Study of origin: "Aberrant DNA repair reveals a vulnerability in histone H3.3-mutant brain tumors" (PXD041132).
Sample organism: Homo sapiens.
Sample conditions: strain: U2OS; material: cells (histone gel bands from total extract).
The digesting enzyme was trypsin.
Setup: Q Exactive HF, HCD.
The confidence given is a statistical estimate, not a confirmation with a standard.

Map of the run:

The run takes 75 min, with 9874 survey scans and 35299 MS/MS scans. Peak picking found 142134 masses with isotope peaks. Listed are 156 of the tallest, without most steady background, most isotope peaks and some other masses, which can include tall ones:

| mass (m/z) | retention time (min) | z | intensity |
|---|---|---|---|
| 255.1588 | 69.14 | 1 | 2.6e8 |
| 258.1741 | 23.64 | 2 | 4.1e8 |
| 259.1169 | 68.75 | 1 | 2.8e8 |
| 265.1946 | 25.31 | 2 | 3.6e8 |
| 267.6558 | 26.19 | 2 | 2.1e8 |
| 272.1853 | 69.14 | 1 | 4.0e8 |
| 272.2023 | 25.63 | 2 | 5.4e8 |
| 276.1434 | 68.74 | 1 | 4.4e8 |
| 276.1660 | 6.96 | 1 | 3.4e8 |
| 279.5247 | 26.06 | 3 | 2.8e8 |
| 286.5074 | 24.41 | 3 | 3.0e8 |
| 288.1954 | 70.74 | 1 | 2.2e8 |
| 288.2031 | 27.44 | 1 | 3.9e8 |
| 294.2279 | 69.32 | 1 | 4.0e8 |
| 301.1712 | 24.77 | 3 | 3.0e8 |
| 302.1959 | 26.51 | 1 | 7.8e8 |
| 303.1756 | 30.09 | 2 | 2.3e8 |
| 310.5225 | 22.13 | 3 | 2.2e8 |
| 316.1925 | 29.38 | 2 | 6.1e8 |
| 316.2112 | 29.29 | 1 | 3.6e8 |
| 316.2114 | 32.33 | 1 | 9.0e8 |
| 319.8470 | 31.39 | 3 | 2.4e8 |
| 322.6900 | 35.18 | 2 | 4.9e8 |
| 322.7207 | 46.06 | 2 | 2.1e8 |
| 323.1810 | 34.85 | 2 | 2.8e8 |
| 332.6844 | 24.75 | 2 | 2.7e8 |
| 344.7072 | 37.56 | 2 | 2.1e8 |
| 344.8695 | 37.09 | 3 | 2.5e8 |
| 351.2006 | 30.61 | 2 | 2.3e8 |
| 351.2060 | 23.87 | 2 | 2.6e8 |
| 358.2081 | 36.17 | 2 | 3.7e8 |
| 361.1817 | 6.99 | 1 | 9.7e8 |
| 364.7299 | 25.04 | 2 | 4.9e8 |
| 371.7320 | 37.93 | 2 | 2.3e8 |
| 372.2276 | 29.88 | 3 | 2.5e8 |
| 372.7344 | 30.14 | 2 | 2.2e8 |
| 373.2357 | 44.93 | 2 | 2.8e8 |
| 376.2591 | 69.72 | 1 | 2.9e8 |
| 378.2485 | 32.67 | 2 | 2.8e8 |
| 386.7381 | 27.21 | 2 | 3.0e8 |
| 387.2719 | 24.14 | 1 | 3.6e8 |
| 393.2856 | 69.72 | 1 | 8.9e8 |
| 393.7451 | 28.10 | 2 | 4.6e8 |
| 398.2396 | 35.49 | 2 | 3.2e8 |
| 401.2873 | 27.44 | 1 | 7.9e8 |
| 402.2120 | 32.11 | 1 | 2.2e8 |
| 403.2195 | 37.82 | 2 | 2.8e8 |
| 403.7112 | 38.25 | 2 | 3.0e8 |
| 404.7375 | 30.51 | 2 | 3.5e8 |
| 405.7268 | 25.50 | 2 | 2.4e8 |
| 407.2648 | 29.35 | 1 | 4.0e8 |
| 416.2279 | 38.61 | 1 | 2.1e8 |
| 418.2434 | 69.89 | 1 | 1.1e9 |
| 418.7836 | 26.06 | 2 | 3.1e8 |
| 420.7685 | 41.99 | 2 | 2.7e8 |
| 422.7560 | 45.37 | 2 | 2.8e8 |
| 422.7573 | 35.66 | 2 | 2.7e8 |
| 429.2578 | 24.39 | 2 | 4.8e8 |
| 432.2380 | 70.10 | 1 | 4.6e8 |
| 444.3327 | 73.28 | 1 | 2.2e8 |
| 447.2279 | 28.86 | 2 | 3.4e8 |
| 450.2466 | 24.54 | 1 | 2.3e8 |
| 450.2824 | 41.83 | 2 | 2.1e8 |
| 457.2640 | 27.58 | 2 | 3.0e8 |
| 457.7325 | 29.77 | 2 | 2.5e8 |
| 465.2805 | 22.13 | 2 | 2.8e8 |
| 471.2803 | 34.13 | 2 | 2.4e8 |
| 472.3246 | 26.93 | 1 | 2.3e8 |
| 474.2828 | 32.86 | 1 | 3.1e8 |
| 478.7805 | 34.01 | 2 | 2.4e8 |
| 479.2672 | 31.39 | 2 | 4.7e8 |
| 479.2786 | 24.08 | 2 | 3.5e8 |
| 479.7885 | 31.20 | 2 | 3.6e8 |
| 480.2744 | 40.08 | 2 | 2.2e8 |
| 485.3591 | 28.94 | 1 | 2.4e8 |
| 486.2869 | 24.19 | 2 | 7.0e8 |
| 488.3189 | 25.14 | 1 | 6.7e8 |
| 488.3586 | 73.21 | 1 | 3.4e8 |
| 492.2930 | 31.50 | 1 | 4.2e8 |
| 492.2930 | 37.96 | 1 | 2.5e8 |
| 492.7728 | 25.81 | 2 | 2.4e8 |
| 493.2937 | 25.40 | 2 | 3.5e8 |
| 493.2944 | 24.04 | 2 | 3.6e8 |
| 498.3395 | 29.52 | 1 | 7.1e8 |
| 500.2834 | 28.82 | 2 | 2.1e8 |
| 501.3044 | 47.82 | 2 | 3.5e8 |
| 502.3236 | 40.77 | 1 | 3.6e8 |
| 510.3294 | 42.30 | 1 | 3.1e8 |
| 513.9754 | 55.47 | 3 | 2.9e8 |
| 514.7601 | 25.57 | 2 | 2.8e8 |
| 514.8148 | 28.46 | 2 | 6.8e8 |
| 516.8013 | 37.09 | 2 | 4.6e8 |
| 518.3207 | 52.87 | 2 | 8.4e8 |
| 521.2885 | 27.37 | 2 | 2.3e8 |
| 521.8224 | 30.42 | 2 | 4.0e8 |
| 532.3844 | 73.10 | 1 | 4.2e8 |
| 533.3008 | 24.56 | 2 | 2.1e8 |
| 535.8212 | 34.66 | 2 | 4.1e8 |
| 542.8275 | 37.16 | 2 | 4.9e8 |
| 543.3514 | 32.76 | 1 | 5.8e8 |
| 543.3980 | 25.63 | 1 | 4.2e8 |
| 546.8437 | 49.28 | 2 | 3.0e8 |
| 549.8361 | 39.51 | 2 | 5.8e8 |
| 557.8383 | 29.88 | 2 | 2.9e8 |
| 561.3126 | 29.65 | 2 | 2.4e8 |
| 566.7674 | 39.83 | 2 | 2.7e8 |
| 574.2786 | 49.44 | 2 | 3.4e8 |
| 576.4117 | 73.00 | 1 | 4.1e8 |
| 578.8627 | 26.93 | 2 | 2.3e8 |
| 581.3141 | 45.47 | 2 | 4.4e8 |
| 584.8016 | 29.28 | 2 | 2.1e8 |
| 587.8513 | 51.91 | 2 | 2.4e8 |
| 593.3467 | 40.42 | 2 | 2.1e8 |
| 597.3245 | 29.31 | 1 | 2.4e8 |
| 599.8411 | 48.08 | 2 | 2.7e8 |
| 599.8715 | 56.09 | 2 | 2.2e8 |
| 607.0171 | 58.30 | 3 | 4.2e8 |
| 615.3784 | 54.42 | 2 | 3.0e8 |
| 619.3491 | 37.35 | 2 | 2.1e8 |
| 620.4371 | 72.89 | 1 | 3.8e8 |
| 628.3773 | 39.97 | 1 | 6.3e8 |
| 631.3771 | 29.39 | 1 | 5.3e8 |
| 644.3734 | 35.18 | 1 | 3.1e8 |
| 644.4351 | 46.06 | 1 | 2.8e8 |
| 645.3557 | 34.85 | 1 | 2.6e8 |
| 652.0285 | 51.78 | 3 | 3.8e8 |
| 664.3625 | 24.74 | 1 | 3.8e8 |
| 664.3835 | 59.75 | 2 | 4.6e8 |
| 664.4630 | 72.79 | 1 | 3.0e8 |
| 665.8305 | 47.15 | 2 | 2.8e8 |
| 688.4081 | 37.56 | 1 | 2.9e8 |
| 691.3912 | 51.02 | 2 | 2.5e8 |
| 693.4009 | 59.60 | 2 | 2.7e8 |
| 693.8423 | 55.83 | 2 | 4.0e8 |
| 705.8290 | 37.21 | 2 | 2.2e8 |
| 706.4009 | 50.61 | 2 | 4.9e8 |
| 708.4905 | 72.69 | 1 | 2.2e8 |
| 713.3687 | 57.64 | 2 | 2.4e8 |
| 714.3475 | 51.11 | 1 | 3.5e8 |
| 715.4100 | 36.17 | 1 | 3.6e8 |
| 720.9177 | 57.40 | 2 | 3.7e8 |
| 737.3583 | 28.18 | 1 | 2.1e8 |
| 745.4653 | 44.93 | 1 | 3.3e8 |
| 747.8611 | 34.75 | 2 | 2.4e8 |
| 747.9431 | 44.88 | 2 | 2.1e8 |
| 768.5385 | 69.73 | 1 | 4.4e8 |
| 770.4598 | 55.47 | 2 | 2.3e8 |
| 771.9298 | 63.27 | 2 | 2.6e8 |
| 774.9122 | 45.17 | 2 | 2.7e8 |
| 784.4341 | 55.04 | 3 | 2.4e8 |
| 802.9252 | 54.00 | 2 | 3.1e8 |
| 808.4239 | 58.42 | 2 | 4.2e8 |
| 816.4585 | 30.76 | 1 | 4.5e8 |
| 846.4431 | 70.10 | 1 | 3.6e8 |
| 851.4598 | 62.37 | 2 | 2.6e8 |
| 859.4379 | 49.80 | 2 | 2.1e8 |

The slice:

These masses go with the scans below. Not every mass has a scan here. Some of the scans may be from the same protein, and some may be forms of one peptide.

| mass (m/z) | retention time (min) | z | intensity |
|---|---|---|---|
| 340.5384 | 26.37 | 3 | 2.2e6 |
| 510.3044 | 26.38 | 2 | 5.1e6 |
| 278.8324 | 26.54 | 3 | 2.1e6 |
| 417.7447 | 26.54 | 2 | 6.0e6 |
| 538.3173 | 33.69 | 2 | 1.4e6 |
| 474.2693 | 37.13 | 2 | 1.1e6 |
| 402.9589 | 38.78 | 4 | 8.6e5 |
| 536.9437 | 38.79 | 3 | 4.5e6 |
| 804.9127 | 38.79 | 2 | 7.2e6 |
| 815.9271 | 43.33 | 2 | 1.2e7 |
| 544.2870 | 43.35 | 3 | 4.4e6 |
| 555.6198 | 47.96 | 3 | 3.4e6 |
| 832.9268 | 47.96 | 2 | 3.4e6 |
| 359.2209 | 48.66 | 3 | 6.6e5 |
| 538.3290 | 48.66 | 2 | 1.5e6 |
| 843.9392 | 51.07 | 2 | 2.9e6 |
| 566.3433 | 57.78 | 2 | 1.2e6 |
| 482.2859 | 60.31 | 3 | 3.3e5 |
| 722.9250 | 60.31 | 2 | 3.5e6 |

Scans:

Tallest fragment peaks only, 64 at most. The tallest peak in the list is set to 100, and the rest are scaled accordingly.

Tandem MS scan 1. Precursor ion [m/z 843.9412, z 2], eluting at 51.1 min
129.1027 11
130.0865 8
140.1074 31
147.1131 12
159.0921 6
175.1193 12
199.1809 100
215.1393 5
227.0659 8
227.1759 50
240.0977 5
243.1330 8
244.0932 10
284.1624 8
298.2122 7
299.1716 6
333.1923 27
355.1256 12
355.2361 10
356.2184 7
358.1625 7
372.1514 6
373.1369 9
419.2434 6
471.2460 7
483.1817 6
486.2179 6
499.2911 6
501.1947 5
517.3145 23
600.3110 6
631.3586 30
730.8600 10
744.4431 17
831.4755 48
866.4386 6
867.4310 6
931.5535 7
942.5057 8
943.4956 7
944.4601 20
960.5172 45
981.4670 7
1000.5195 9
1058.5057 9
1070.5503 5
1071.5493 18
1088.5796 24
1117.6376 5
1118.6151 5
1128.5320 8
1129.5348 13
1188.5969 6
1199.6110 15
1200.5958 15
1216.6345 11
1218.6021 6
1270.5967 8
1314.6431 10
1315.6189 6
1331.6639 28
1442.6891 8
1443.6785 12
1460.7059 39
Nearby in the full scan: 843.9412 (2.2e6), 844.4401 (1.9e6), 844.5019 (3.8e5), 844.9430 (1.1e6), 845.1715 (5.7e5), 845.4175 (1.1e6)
Fragment assignments: 129.1027 y1-H2O; 130.0865 y1-NH3; 147.1131 y1; 159.0921 immonium W; 199.1809 a2; 215.1393 internal IE-CO; 227.1759 b2; 243.1330 internal IE; 244.0932 internal DQ; 299.1716 internal NK[+56.0262]; 333.1923 y2; 355.1256 internal EDQ-H2O; 356.2184 b3; 358.1625 internal IED; 372.1514 internal DQQ; 373.1369 internal EDQ; 471.2460 b4; 486.2179 internal IEDQ; 499.2911 internal SLNK[+56.0262]; 501.1947 internal EDQQ; 517.3145 y3; 600.3110 y9-NH3(2+); 631.3586 y4; 730.8600 y11(2+); 744.4431 y5; 831.4755 y6; 942.5057 y7-H2O; 943.4956 y7-NH3; 960.5172 y7; 1071.5493 y8-NH3; 1088.5796 y8; 1199.6110 y9-NH3; 1216.6345 y9; 1314.6431 y10-NH3; 1331.6639 y10; 1442.6891 y11-H2O; 1443.6785 y11-NH3; 1460.7059 y11
Hits:
1. IIEDQQESLNK[+56.0262]WK (very likely, 90%)

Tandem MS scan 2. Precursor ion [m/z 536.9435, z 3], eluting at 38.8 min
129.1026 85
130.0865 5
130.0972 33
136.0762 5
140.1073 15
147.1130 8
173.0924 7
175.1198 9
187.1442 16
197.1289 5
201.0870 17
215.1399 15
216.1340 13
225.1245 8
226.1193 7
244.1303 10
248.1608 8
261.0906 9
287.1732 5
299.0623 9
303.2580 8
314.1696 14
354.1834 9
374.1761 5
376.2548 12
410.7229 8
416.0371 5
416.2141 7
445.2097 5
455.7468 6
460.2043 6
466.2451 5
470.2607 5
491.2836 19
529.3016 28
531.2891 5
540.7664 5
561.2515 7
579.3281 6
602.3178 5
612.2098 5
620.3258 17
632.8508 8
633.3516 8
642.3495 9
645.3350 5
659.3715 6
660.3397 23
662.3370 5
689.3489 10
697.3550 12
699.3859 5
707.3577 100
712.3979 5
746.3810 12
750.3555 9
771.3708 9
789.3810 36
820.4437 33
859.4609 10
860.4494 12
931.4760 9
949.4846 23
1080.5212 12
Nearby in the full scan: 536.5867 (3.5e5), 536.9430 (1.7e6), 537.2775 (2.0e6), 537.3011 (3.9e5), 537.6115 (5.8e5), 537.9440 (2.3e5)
Fragment assignments: 129.1026 y1-H2O; 130.0865 y1-NH3; 147.1130 y1; 173.0924 internal AE-CO; 201.0870 internal AE; 216.1340 b2; 244.1303 internal DK; 248.1608 y2; 261.0906 internal ME; 287.1732 b3; 314.1696 internal AEL; 354.1834 y6(2+); 374.1761 internal ELM; 376.2548 y3; 410.7229 y7(2+); 416.2141 b4; 445.2097 internal AELM; 460.2043 internal SEDK; 466.2451 y8-H2O(2+); 491.2836 y4; 529.3016 b5; 540.7664 y9(2+); 602.3178 y5-H2O; 620.3258 y5; 660.3397 b6; 689.3489 y6-H2O; 697.3550 y12(2+); 707.3577 y6; 771.3708 b7-H2O; 789.3810 b7; 820.4437 y7; 931.4760 y8-H2O; 949.4846 y8; 1080.5212 y9
Hits:
1. SKAELMEISEDKTK (near certain, 99%)

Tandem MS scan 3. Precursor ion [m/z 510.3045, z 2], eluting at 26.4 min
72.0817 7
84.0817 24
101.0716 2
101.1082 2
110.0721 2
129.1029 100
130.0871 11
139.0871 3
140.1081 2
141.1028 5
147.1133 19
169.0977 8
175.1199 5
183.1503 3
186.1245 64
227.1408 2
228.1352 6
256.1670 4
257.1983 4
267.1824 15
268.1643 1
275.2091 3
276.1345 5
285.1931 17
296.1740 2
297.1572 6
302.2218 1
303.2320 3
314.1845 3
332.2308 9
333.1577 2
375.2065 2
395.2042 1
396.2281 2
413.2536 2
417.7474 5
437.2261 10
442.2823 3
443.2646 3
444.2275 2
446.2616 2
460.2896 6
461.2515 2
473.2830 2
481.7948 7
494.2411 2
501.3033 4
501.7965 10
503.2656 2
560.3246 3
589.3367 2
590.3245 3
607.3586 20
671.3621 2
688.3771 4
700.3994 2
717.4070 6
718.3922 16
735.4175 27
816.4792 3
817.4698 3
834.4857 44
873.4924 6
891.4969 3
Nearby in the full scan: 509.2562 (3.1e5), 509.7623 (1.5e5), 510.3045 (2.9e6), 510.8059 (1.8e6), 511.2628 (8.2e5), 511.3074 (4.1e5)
Fragment assignments: 72.0817 immonium V; 84.0817 immonium K-NH3; 101.0716 immonium Q; 101.1082 immonium K; 129.1029 y1-H2O; 130.0871 y1-NH3; 147.1133 y1; 169.0977 b2-NH3; 186.1245 b2; 228.1352 internal VQ; 257.1983 a3; 267.1824 b3-H2O; 268.1643 b3-NH3; 275.2091 y2; 276.1345 internal QF; 285.1931 b3; 314.1845 internal QGK; 332.2308 y3; 333.1577 internal FQG; 375.2065 internal VQF; 396.2281 b4-NH3; 413.2536 b4; 417.7474 y7(2+); 442.2823 y4-H2O; 443.2646 y4-NH3; 460.2896 y4; 461.2515 internal FQGK; 473.2830 y8-NH3(2+); 481.7948 y8(2+); 501.3033 prec-H2O(2+); 501.7965 prec-NH3(2+); 503.2656 internal VQFQ; 560.3246 b5; 607.3586 y5; 688.3771 b6; 718.3922 y6-NH3; 735.4175 y6; 834.4857 y7; 873.4924 b8
Hits:
1. GKVQFQGKK (near certain, 99%)

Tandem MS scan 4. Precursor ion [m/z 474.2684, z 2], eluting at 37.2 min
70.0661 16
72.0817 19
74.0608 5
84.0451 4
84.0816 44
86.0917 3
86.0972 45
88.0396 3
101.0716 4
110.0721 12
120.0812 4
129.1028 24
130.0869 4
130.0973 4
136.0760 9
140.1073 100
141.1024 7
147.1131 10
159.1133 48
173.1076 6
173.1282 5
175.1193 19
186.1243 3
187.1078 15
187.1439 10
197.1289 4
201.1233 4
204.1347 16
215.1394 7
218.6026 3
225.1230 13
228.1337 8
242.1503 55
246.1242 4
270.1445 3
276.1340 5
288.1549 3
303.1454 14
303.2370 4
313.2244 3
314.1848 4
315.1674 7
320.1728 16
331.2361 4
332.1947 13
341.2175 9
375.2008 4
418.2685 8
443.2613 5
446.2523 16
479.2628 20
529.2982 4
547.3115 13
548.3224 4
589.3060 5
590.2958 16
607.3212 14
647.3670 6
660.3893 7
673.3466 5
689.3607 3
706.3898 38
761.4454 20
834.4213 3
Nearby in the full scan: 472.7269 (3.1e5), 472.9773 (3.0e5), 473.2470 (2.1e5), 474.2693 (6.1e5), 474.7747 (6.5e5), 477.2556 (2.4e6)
Fragment assignments: 72.0817 immonium V; 84.0451 immonium Q-NH3; 84.0816 immonium K-NH3; 101.0716 immonium Q; 120.0812 immonium F; 129.1028 y1-H2O; 130.0869 y1-NH3; 147.1131 y1; 186.1243 y2-H2O; 187.1078 y2-NH3; 204.1347 y2; 225.1230 b2-NH3; 242.1503 b2; 313.2244 a3; 314.1848 y3-H2O; 315.1674 y3-NH3; 332.1947 y3; 341.2175 b3; 375.2008 internal VQF; 479.2628 y4; 590.2958 y5-NH3; 607.3212 y5; 689.3607 y6-NH3; 706.3898 y6
Hits:
1. GK[+56.0262]VQFQGK (very likely, 90%)

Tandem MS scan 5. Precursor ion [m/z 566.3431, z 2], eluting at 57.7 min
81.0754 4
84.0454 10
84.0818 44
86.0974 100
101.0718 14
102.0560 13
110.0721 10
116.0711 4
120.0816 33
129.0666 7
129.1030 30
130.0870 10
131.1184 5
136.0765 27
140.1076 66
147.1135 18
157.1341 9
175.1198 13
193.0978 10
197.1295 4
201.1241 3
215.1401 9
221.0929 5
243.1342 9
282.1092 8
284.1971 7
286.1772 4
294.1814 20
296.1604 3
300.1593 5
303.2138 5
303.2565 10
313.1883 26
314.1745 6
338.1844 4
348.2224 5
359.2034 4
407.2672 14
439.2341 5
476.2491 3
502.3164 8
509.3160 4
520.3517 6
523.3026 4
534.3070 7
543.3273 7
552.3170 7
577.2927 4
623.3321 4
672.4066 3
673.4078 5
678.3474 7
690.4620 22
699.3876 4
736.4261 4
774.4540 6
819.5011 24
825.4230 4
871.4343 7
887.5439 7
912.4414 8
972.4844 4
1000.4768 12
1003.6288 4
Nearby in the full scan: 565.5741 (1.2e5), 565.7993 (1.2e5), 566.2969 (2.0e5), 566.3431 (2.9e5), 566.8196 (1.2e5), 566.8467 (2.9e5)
Fragment assignments: 84.0454 immonium E-H2O; 84.0818 immonium K-NH3; 86.0974 immonium L/I; 101.0718 a2; 102.0560 immonium E; 120.0816 immonium F; 129.0666 b2; 129.1030 y1-H2O; 130.0870 y1-NH3; 147.1135 y1; 284.1971 internal GII; 286.1772 internal K[+56.0262]E-CO; 294.1814 y2; 296.1604 b3-NH3; 300.1593 internal EGI; 313.1883 b3; 314.1745 internal K[+56.0262]E; 407.2672 y3; 502.3164 y8(2+); 520.3517 y4; 690.4620 y6; 819.5011 y7; 1003.6288 y8
Hits:
1. GAK[+56.0262]EGIILFK (very likely, 90%)

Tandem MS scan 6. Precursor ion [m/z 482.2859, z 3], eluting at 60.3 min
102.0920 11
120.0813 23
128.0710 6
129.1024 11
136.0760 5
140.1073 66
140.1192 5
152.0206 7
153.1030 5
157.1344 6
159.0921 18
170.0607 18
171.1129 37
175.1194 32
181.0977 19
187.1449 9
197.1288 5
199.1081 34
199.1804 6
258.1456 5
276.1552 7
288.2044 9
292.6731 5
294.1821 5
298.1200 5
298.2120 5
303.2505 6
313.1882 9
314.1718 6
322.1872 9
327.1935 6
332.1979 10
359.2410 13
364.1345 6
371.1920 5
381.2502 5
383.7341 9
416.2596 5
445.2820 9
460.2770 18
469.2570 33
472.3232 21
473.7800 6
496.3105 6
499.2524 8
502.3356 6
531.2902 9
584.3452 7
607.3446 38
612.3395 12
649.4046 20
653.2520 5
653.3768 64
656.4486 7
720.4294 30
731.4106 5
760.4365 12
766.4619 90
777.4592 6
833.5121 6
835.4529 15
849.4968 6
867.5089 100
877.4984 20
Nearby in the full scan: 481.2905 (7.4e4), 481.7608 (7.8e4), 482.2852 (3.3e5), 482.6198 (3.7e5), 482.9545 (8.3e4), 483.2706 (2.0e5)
Compared with scan 5, this peptide measures about 313.16 Da heavier. The peaks in common include that scan's b3. Moved by the same mass: scan 5's y1 to 460.2770 (y3 here), y2 to 607.3446 (y4 here), y3 to 720.4294 (y5 here), y4 to 833.5121 (y6 here).
Fragment assignments: 120.0813 immonium F; 129.1024 y1-H2O; 258.1456 y2-H2O; 276.1552 y2; 313.1882 b3; 460.2770 y3; 499.2524 b5; 584.3452 a6; 607.3446 y4; 612.3395 b6; 720.4294 y5; 833.5121 y6
Hits:
1. GAK[+56.0262]EGIILFK[+56.0262]EK (very likely, 90%)

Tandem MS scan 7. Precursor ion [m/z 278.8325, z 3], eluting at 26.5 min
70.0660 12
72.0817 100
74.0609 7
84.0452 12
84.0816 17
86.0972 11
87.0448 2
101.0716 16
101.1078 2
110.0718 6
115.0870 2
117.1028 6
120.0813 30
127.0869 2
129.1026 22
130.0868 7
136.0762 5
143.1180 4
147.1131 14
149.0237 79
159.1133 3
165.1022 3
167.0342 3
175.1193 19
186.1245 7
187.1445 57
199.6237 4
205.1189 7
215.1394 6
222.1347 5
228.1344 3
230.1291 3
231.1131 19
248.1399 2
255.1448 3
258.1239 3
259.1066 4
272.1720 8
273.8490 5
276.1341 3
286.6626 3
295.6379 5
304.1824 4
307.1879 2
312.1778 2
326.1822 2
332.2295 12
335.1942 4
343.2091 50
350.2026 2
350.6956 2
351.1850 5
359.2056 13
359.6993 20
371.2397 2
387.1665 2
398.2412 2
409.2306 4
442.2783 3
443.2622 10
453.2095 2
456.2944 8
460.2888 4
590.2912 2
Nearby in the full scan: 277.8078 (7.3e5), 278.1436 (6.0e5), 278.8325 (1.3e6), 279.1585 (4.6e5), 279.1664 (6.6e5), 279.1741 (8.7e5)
Relative to scan 3, the neutral mass is about 185.12 Da lighter. Recurring here: that scan's y1, y3 and y4. Moved by the same mass: scan 3's b4 to 228.1344 (b2 here).
Fragment assignments: 72.0817 immonium V; 74.0609 y1(2+); 84.0452 immonium Q-NH3; 84.0816 immonium K-NH3; 101.0716 immonium Q; 101.1078 immonium K; 120.0813 immonium F; 129.1026 y1-H2O; 130.0868 y1-NH3; 147.1131 y1; 222.1347 y4-NH3(2+); 228.1344 b2; 304.1824 y5(2+); 332.2295 y3; 359.6993 y6-NH3(2+); 442.2783 y4-H2O; 443.2622 y4-NH3; 460.2888 y4
Hits:
1. VQFQGKK (very likely, 95%)

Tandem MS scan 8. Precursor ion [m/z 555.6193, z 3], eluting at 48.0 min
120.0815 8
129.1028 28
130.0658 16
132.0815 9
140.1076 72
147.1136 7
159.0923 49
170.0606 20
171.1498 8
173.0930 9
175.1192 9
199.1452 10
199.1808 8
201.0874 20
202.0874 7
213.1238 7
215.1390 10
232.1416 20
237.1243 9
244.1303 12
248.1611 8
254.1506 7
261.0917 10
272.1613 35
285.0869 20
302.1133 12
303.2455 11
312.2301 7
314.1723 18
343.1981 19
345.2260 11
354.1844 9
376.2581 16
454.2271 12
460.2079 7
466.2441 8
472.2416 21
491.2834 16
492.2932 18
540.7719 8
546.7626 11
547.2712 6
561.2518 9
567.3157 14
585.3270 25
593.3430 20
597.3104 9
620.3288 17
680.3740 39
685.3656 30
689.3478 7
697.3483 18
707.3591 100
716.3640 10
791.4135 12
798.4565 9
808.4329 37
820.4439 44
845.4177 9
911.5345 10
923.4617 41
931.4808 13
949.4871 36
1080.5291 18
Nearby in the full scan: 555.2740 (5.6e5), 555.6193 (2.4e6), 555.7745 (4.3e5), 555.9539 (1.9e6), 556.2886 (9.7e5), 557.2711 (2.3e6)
Compared with scan 2, the neutral mass is about 56.03 Da heavier. Recurring here: scan 2's y5, y6, y6(2+), y7, y8, y9, y9(2+) and y12(2+). Shifted by that mass: scan 2's b2 to 272.1613, b3 to 343.1981, b4 to 472.2416, b5 to 585.3270, b6 to 716.3640.
Fragment assignments: 129.1028 y1-H2O; 147.1136 y1; 173.0930 internal AE-CO; 201.0874 internal AE; 244.1303 internal DK; 248.1611 y2; 254.1506 b2-H2O; 261.0917 internal ME; 272.1613 b2; 314.1723 internal AEL; 343.1981 b3; 354.1844 y6(2+); 376.2581 y3; 454.2271 b4-H2O; 460.2079 internal SEDK; 466.2441 y8-H2O(2+); 472.2416 b4; 491.2834 y4; 540.7719 y9(2+); 567.3157 b5-H2O; 585.3270 b5; 597.3104 y10(2+); 620.3288 y5; 689.3478 y6-H2O; 697.3483 y12(2+); 707.3591 y6; 716.3640 b6; 820.4439 y7; 845.4177 b7; 931.4808 y8-H2O; 949.4871 y8; 1080.5291 y9
Hits:
1. SK[+56.0262]AELMEISEDKTK (very likely, 85%)

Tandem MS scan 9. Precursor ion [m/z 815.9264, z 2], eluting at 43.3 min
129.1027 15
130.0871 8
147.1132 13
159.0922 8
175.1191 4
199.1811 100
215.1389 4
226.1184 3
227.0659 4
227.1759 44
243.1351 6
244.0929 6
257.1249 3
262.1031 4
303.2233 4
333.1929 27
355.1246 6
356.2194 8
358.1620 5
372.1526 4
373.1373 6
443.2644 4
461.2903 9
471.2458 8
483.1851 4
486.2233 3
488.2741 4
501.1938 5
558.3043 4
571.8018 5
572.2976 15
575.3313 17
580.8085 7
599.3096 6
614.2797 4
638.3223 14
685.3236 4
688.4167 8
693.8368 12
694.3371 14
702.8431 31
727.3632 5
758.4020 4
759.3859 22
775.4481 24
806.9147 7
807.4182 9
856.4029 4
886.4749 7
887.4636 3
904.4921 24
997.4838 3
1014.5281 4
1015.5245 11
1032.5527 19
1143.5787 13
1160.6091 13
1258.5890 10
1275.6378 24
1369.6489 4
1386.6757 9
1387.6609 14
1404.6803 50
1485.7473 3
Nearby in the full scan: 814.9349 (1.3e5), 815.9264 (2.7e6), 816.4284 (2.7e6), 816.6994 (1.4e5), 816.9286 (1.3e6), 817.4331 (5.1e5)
Relative to scan 1, the neutral mass is about 56.03 Da lighter. Shared peaks include that scan's b2, b3, b4, y1 and y2. Moved by the same mass: scan 1's y3 to 461.2903, y4 to 575.3313, y5 to 688.4167, y6 to 775.4481, y7 to 904.4921.
Fragment assignments: 129.1027 y1-H2O; 130.0871 y1-NH3; 147.1132 y1; 159.0922 immonium W; 199.1811 a2; 215.1389 internal IE-CO; 227.1759 b2; 243.1351 internal IE; 244.0929 internal DQ; 257.1249 internal QQ; 333.1929 y2; 355.1246 internal EDQ-H2O; 356.2194 b3; 358.1620 internal IED; 372.1526 internal DQQ; 373.1373 internal EDQ; 443.2644 internal SLNK; 461.2903 y3; 471.2458 b4; 486.2233 internal IEDQ; 501.1938 internal EDQQ; 558.3043 y4-NH3; 571.8018 y9-H2O(2+); 572.2976 y9-NH3(2+); 575.3313 y4; 580.8085 y9(2+); 599.3096 b5; 638.3223 y10(2+); 688.4167 y5; 693.8368 y11-H2O(2+); 694.3371 y11-NH3(2+); 702.8431 y11(2+); 727.3632 b6; 759.3859 y12(2+); 775.4481 y6; 807.4182 prec-NH3(2+); 856.4029 b7; 886.4749 y7-H2O; 887.4636 y7-NH3; 904.4921 y7; 1015.5245 y8-NH3; 1032.5527 y8; 1143.5787 y9-NH3; 1160.6091 y9; 1275.6378 y10; 1386.6757 y11-H2O; 1387.6609 y11-NH3; 1404.6803 y11
Hits:
1. IIEDQQESLNKWK (near certain, 99%)

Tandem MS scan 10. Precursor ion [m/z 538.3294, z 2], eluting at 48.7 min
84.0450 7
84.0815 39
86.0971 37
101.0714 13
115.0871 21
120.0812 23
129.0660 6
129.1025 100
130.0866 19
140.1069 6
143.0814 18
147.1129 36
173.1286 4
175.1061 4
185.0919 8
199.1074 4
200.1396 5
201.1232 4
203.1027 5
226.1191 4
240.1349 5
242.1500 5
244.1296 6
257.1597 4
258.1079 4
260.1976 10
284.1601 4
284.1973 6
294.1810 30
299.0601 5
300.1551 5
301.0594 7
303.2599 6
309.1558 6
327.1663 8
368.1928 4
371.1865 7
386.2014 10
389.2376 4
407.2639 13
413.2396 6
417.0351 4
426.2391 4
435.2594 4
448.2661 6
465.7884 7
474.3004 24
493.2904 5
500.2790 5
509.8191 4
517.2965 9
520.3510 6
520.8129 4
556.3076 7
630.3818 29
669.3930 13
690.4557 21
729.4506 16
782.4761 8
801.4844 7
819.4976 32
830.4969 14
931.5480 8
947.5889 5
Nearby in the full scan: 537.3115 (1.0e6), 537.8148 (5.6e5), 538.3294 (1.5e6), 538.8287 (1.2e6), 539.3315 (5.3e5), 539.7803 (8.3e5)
Compared with scan 5, the neutral mass is about 56.03 Da lighter. The peaks in common include scan 5's b2, y1, y2, y3, y4, y6 and y7. Shifted by that mass, divided by the ion's charge: that scan's b3 to 257.1597, y8 to 947.5889, y8(2+) to 474.3004.
Fragment assignments: 84.0450 immonium E-H2O; 84.0815 immonium K-NH3; 86.0971 immonium L/I; 101.0714 a2; 120.0812 immonium F; 129.0660 b2; 129.1025 y1-H2O; 130.0866 y1-NH3; 147.1129 y1; 200.1396 internal AK; 240.1349 b3-NH3; 257.1597 b3; 284.1973 internal GII; 294.1810 y2; 300.1551 internal EGI; 368.1928 b4-H2O; 386.2014 b4; 407.2639 y3; 413.2396 internal EGII; 465.7884 y8-NH3(2+); 474.3004 y8(2+); 509.8191 y9(2+); 520.3510 y4; 556.3076 b6; 669.3930 b7; 690.4557 y6; 782.4761 b8; 801.4844 y7-H2O; 819.4976 y7; 947.5889 y8
Hits:
1. GAKEGIILFK (near certain, 99%)

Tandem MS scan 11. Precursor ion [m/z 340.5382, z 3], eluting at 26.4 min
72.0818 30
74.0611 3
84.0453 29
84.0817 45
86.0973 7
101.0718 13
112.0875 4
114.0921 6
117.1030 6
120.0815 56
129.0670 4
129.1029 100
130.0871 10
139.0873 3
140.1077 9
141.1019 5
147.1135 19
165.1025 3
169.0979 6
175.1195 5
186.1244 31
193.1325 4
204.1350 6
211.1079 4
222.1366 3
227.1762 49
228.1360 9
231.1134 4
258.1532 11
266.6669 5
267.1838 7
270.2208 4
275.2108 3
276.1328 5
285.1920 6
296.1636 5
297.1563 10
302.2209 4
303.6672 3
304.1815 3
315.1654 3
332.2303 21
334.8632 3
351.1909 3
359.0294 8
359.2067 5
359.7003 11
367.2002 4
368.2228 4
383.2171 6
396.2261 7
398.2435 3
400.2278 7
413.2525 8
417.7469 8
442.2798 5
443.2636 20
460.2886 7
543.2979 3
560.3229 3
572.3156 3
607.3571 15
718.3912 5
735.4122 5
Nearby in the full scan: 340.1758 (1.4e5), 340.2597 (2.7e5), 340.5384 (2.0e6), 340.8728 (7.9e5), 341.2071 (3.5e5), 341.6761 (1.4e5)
Same neutral mass as scan 3, in a different charge state and at about the same time. The peaks in common include scan 3's b5, y1, y2, y3, y4, y5, y6 and y7(2+).
Fragment assignments: 72.0818 immonium V; 74.0611 y1(2+); 84.0453 immonium Q-NH3; 84.0817 immonium K-NH3; 101.0718 immonium Q; 120.0815 immonium F; 129.1029 y1-H2O; 130.0871 y1-NH3; 147.1135 y1; 169.0979 b2-NH3; 186.1244 b2; 222.1366 y4-NH3(2+); 228.1360 internal VQ; 267.1838 b3-H2O; 275.2108 y2; 276.1328 internal QF; 285.1920 b3; 304.1815 y5(2+); 332.2303 y3; 334.8632 prec-NH3(3+); 359.7003 y6-NH3(2+); 396.2261 b4-NH3; 413.2525 b4; 417.7469 y7(2+); 442.2798 y4-H2O; 443.2636 y4-NH3; 460.2886 y4; 543.2979 b5-NH3; 560.3229 b5; 607.3571 y5; 718.3912 y6-NH3; 735.4122 y6
Hits:
1. GKVQFQGKK (near certain, 99%)

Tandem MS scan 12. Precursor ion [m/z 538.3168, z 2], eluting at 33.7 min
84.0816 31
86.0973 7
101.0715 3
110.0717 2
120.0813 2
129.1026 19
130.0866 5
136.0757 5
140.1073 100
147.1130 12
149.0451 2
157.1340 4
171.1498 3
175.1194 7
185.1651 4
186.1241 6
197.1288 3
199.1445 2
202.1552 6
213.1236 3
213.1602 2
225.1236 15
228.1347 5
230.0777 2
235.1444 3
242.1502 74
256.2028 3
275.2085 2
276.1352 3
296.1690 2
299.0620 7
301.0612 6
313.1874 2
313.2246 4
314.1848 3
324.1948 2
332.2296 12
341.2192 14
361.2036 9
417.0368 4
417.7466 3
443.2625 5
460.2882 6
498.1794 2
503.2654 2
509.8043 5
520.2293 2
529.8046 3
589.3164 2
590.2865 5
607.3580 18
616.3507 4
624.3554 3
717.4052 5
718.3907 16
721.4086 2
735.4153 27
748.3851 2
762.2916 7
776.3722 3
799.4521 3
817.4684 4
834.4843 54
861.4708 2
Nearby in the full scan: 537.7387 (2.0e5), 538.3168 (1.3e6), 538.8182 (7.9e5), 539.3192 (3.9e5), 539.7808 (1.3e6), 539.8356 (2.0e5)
Against scan 3, the neutral mass is about 56.02 Da heavier. The peaks in common include that scan's y1, y2, y3, y4, y5, y6, y7 and y7(2+). Shifted by that mass, divided by the ion's charge: scan 3's b2 to 242.1502, b3 to 341.2192, b5 to 616.3507, y8(2+) to 509.8043.
Fragment assignments: 84.0816 immonium K-NH3; 101.0715 immonium Q; 120.0813 immonium F; 129.1026 y1-H2O; 130.0866 y1-NH3; 147.1130 y1; 186.1241 internal GK; 225.1236 b2-NH3; 228.1347 internal VQ; 235.1444 b4(2+); 242.1502 b2; 275.2085 y2; 276.1352 internal QF; 313.2246 a3; 314.1848 internal QGK; 324.1948 b3-NH3; 332.2296 y3; 341.2192 b3; 417.7466 y7(2+); 443.2625 y4-NH3; 460.2882 y4; 503.2654 internal VQFQ; 509.8043 y8(2+); 529.8046 prec-NH3(2+); 607.3580 y5; 616.3507 b5; 718.3907 y6-NH3; 735.4153 y6; 834.4843 y7
Hits:
1. GK[+56.0262]VQFQGKK (very likely, 90%)

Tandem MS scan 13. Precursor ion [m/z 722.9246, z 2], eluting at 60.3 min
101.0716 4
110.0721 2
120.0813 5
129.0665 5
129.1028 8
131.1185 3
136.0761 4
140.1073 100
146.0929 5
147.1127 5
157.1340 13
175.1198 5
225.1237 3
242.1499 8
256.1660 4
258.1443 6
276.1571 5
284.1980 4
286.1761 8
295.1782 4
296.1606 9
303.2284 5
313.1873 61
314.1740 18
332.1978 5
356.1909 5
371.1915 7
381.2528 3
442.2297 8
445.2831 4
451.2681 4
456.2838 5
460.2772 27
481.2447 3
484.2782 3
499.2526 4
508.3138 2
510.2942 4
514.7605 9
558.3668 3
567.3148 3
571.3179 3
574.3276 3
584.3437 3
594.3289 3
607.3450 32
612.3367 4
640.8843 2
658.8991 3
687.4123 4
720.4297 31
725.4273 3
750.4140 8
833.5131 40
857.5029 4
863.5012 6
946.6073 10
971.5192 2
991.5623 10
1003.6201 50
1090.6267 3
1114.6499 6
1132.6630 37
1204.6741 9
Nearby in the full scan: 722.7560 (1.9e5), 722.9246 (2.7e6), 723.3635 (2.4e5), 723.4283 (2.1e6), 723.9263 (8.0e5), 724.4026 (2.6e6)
The same neutral mass as scan 6, at another charge and at about the same time. Shared peaks include scan 6's b3, b5, b6, y2, y3, y4, y5 and y6.
Fragment assignments: 101.0716 a2; 120.0813 immonium F; 129.0665 b2; 129.1028 y1-H2O; 147.1127 y1; 256.1660 internal AK[+56.0262]; 258.1443 y2-H2O; 276.1571 y2; 284.1980 internal GII; 286.1761 internal K[+56.0262]E-CO; 295.1782 b3-H2O; 296.1606 b3-NH3; 313.1873 b3; 314.1740 internal K[+56.0262]E; 332.1978 internal FK[+56.0262]; 371.1915 internal K[+56.0262]EG; 442.2297 b4; 445.2831 internal LFK[+56.0262]; 460.2772 y3; 481.2447 b5-H2O; 484.2782 internal K[+56.0262]EGI; 499.2526 b5; 558.3668 internal ILFK[+56.0262]; 574.3276 internal LFK[+56.0262]E; 584.3437 a6; 594.3289 b6-H2O; 607.3450 y4; 612.3367 b6; 658.8991 y10(2+); 720.4297 y5; 725.4273 b7; 833.5131 y6; 946.6073 y7; 1003.6201 y8; 1114.6499 y9-H2O; 1132.6630 y9
Hits:
1. GAK[+56.0262]EGIILFK[+56.0262]EK (very likely, 90%)

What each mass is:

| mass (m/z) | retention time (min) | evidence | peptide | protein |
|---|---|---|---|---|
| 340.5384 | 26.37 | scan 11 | GKVQFQGKK | SSB |
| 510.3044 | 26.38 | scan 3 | GKVQFQGKK | SSB |
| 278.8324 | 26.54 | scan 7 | VQFQGKK | SSB |
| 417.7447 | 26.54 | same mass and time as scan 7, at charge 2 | VQFQGKK | SSB |
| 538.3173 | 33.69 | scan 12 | GK[+56.0262]VQFQGKK | SSB |
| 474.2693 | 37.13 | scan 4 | GK[+56.0262]VQFQGK | SSB |
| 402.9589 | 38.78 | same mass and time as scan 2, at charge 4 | SKAELMEISEDKTK | SSB |
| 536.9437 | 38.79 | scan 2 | SKAELMEISEDKTK | SSB |
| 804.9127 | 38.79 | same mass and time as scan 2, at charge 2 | SKAELMEISEDKTK | SSB |
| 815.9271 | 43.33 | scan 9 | IIEDQQESLNKWK | SSB |
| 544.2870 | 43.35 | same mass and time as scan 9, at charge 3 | IIEDQQESLNKWK | SSB |
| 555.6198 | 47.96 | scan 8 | SK[+56.0262]AELMEISEDKTK | SSB |
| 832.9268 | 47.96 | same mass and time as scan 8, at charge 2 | SK[+56.0262]AELMEISEDKTK | SSB |
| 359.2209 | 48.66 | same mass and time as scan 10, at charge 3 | GAKEGIILFK | SSB |
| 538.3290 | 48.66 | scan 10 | GAKEGIILFK | SSB |
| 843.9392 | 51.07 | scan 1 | IIEDQQESLNK[+56.0262]WK | SSB |
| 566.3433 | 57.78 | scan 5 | GAK[+56.0262]EGIILFK | SSB |
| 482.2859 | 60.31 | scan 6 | GAK[+56.0262]EGIILFK[+56.0262]EK | SSB |
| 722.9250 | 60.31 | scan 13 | GAK[+56.0262]EGIILFK[+56.0262]EK | SSB |

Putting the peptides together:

- Scans 1, 2, 3, 4, 5, 6, 7, 8, 9, 10, 11, 12 and 13: 7 peptides of Lupus La protein (SSB, P05455). These scans cover residues 75-88, 267-278, 318-330 and 353-361 of its 408 residues.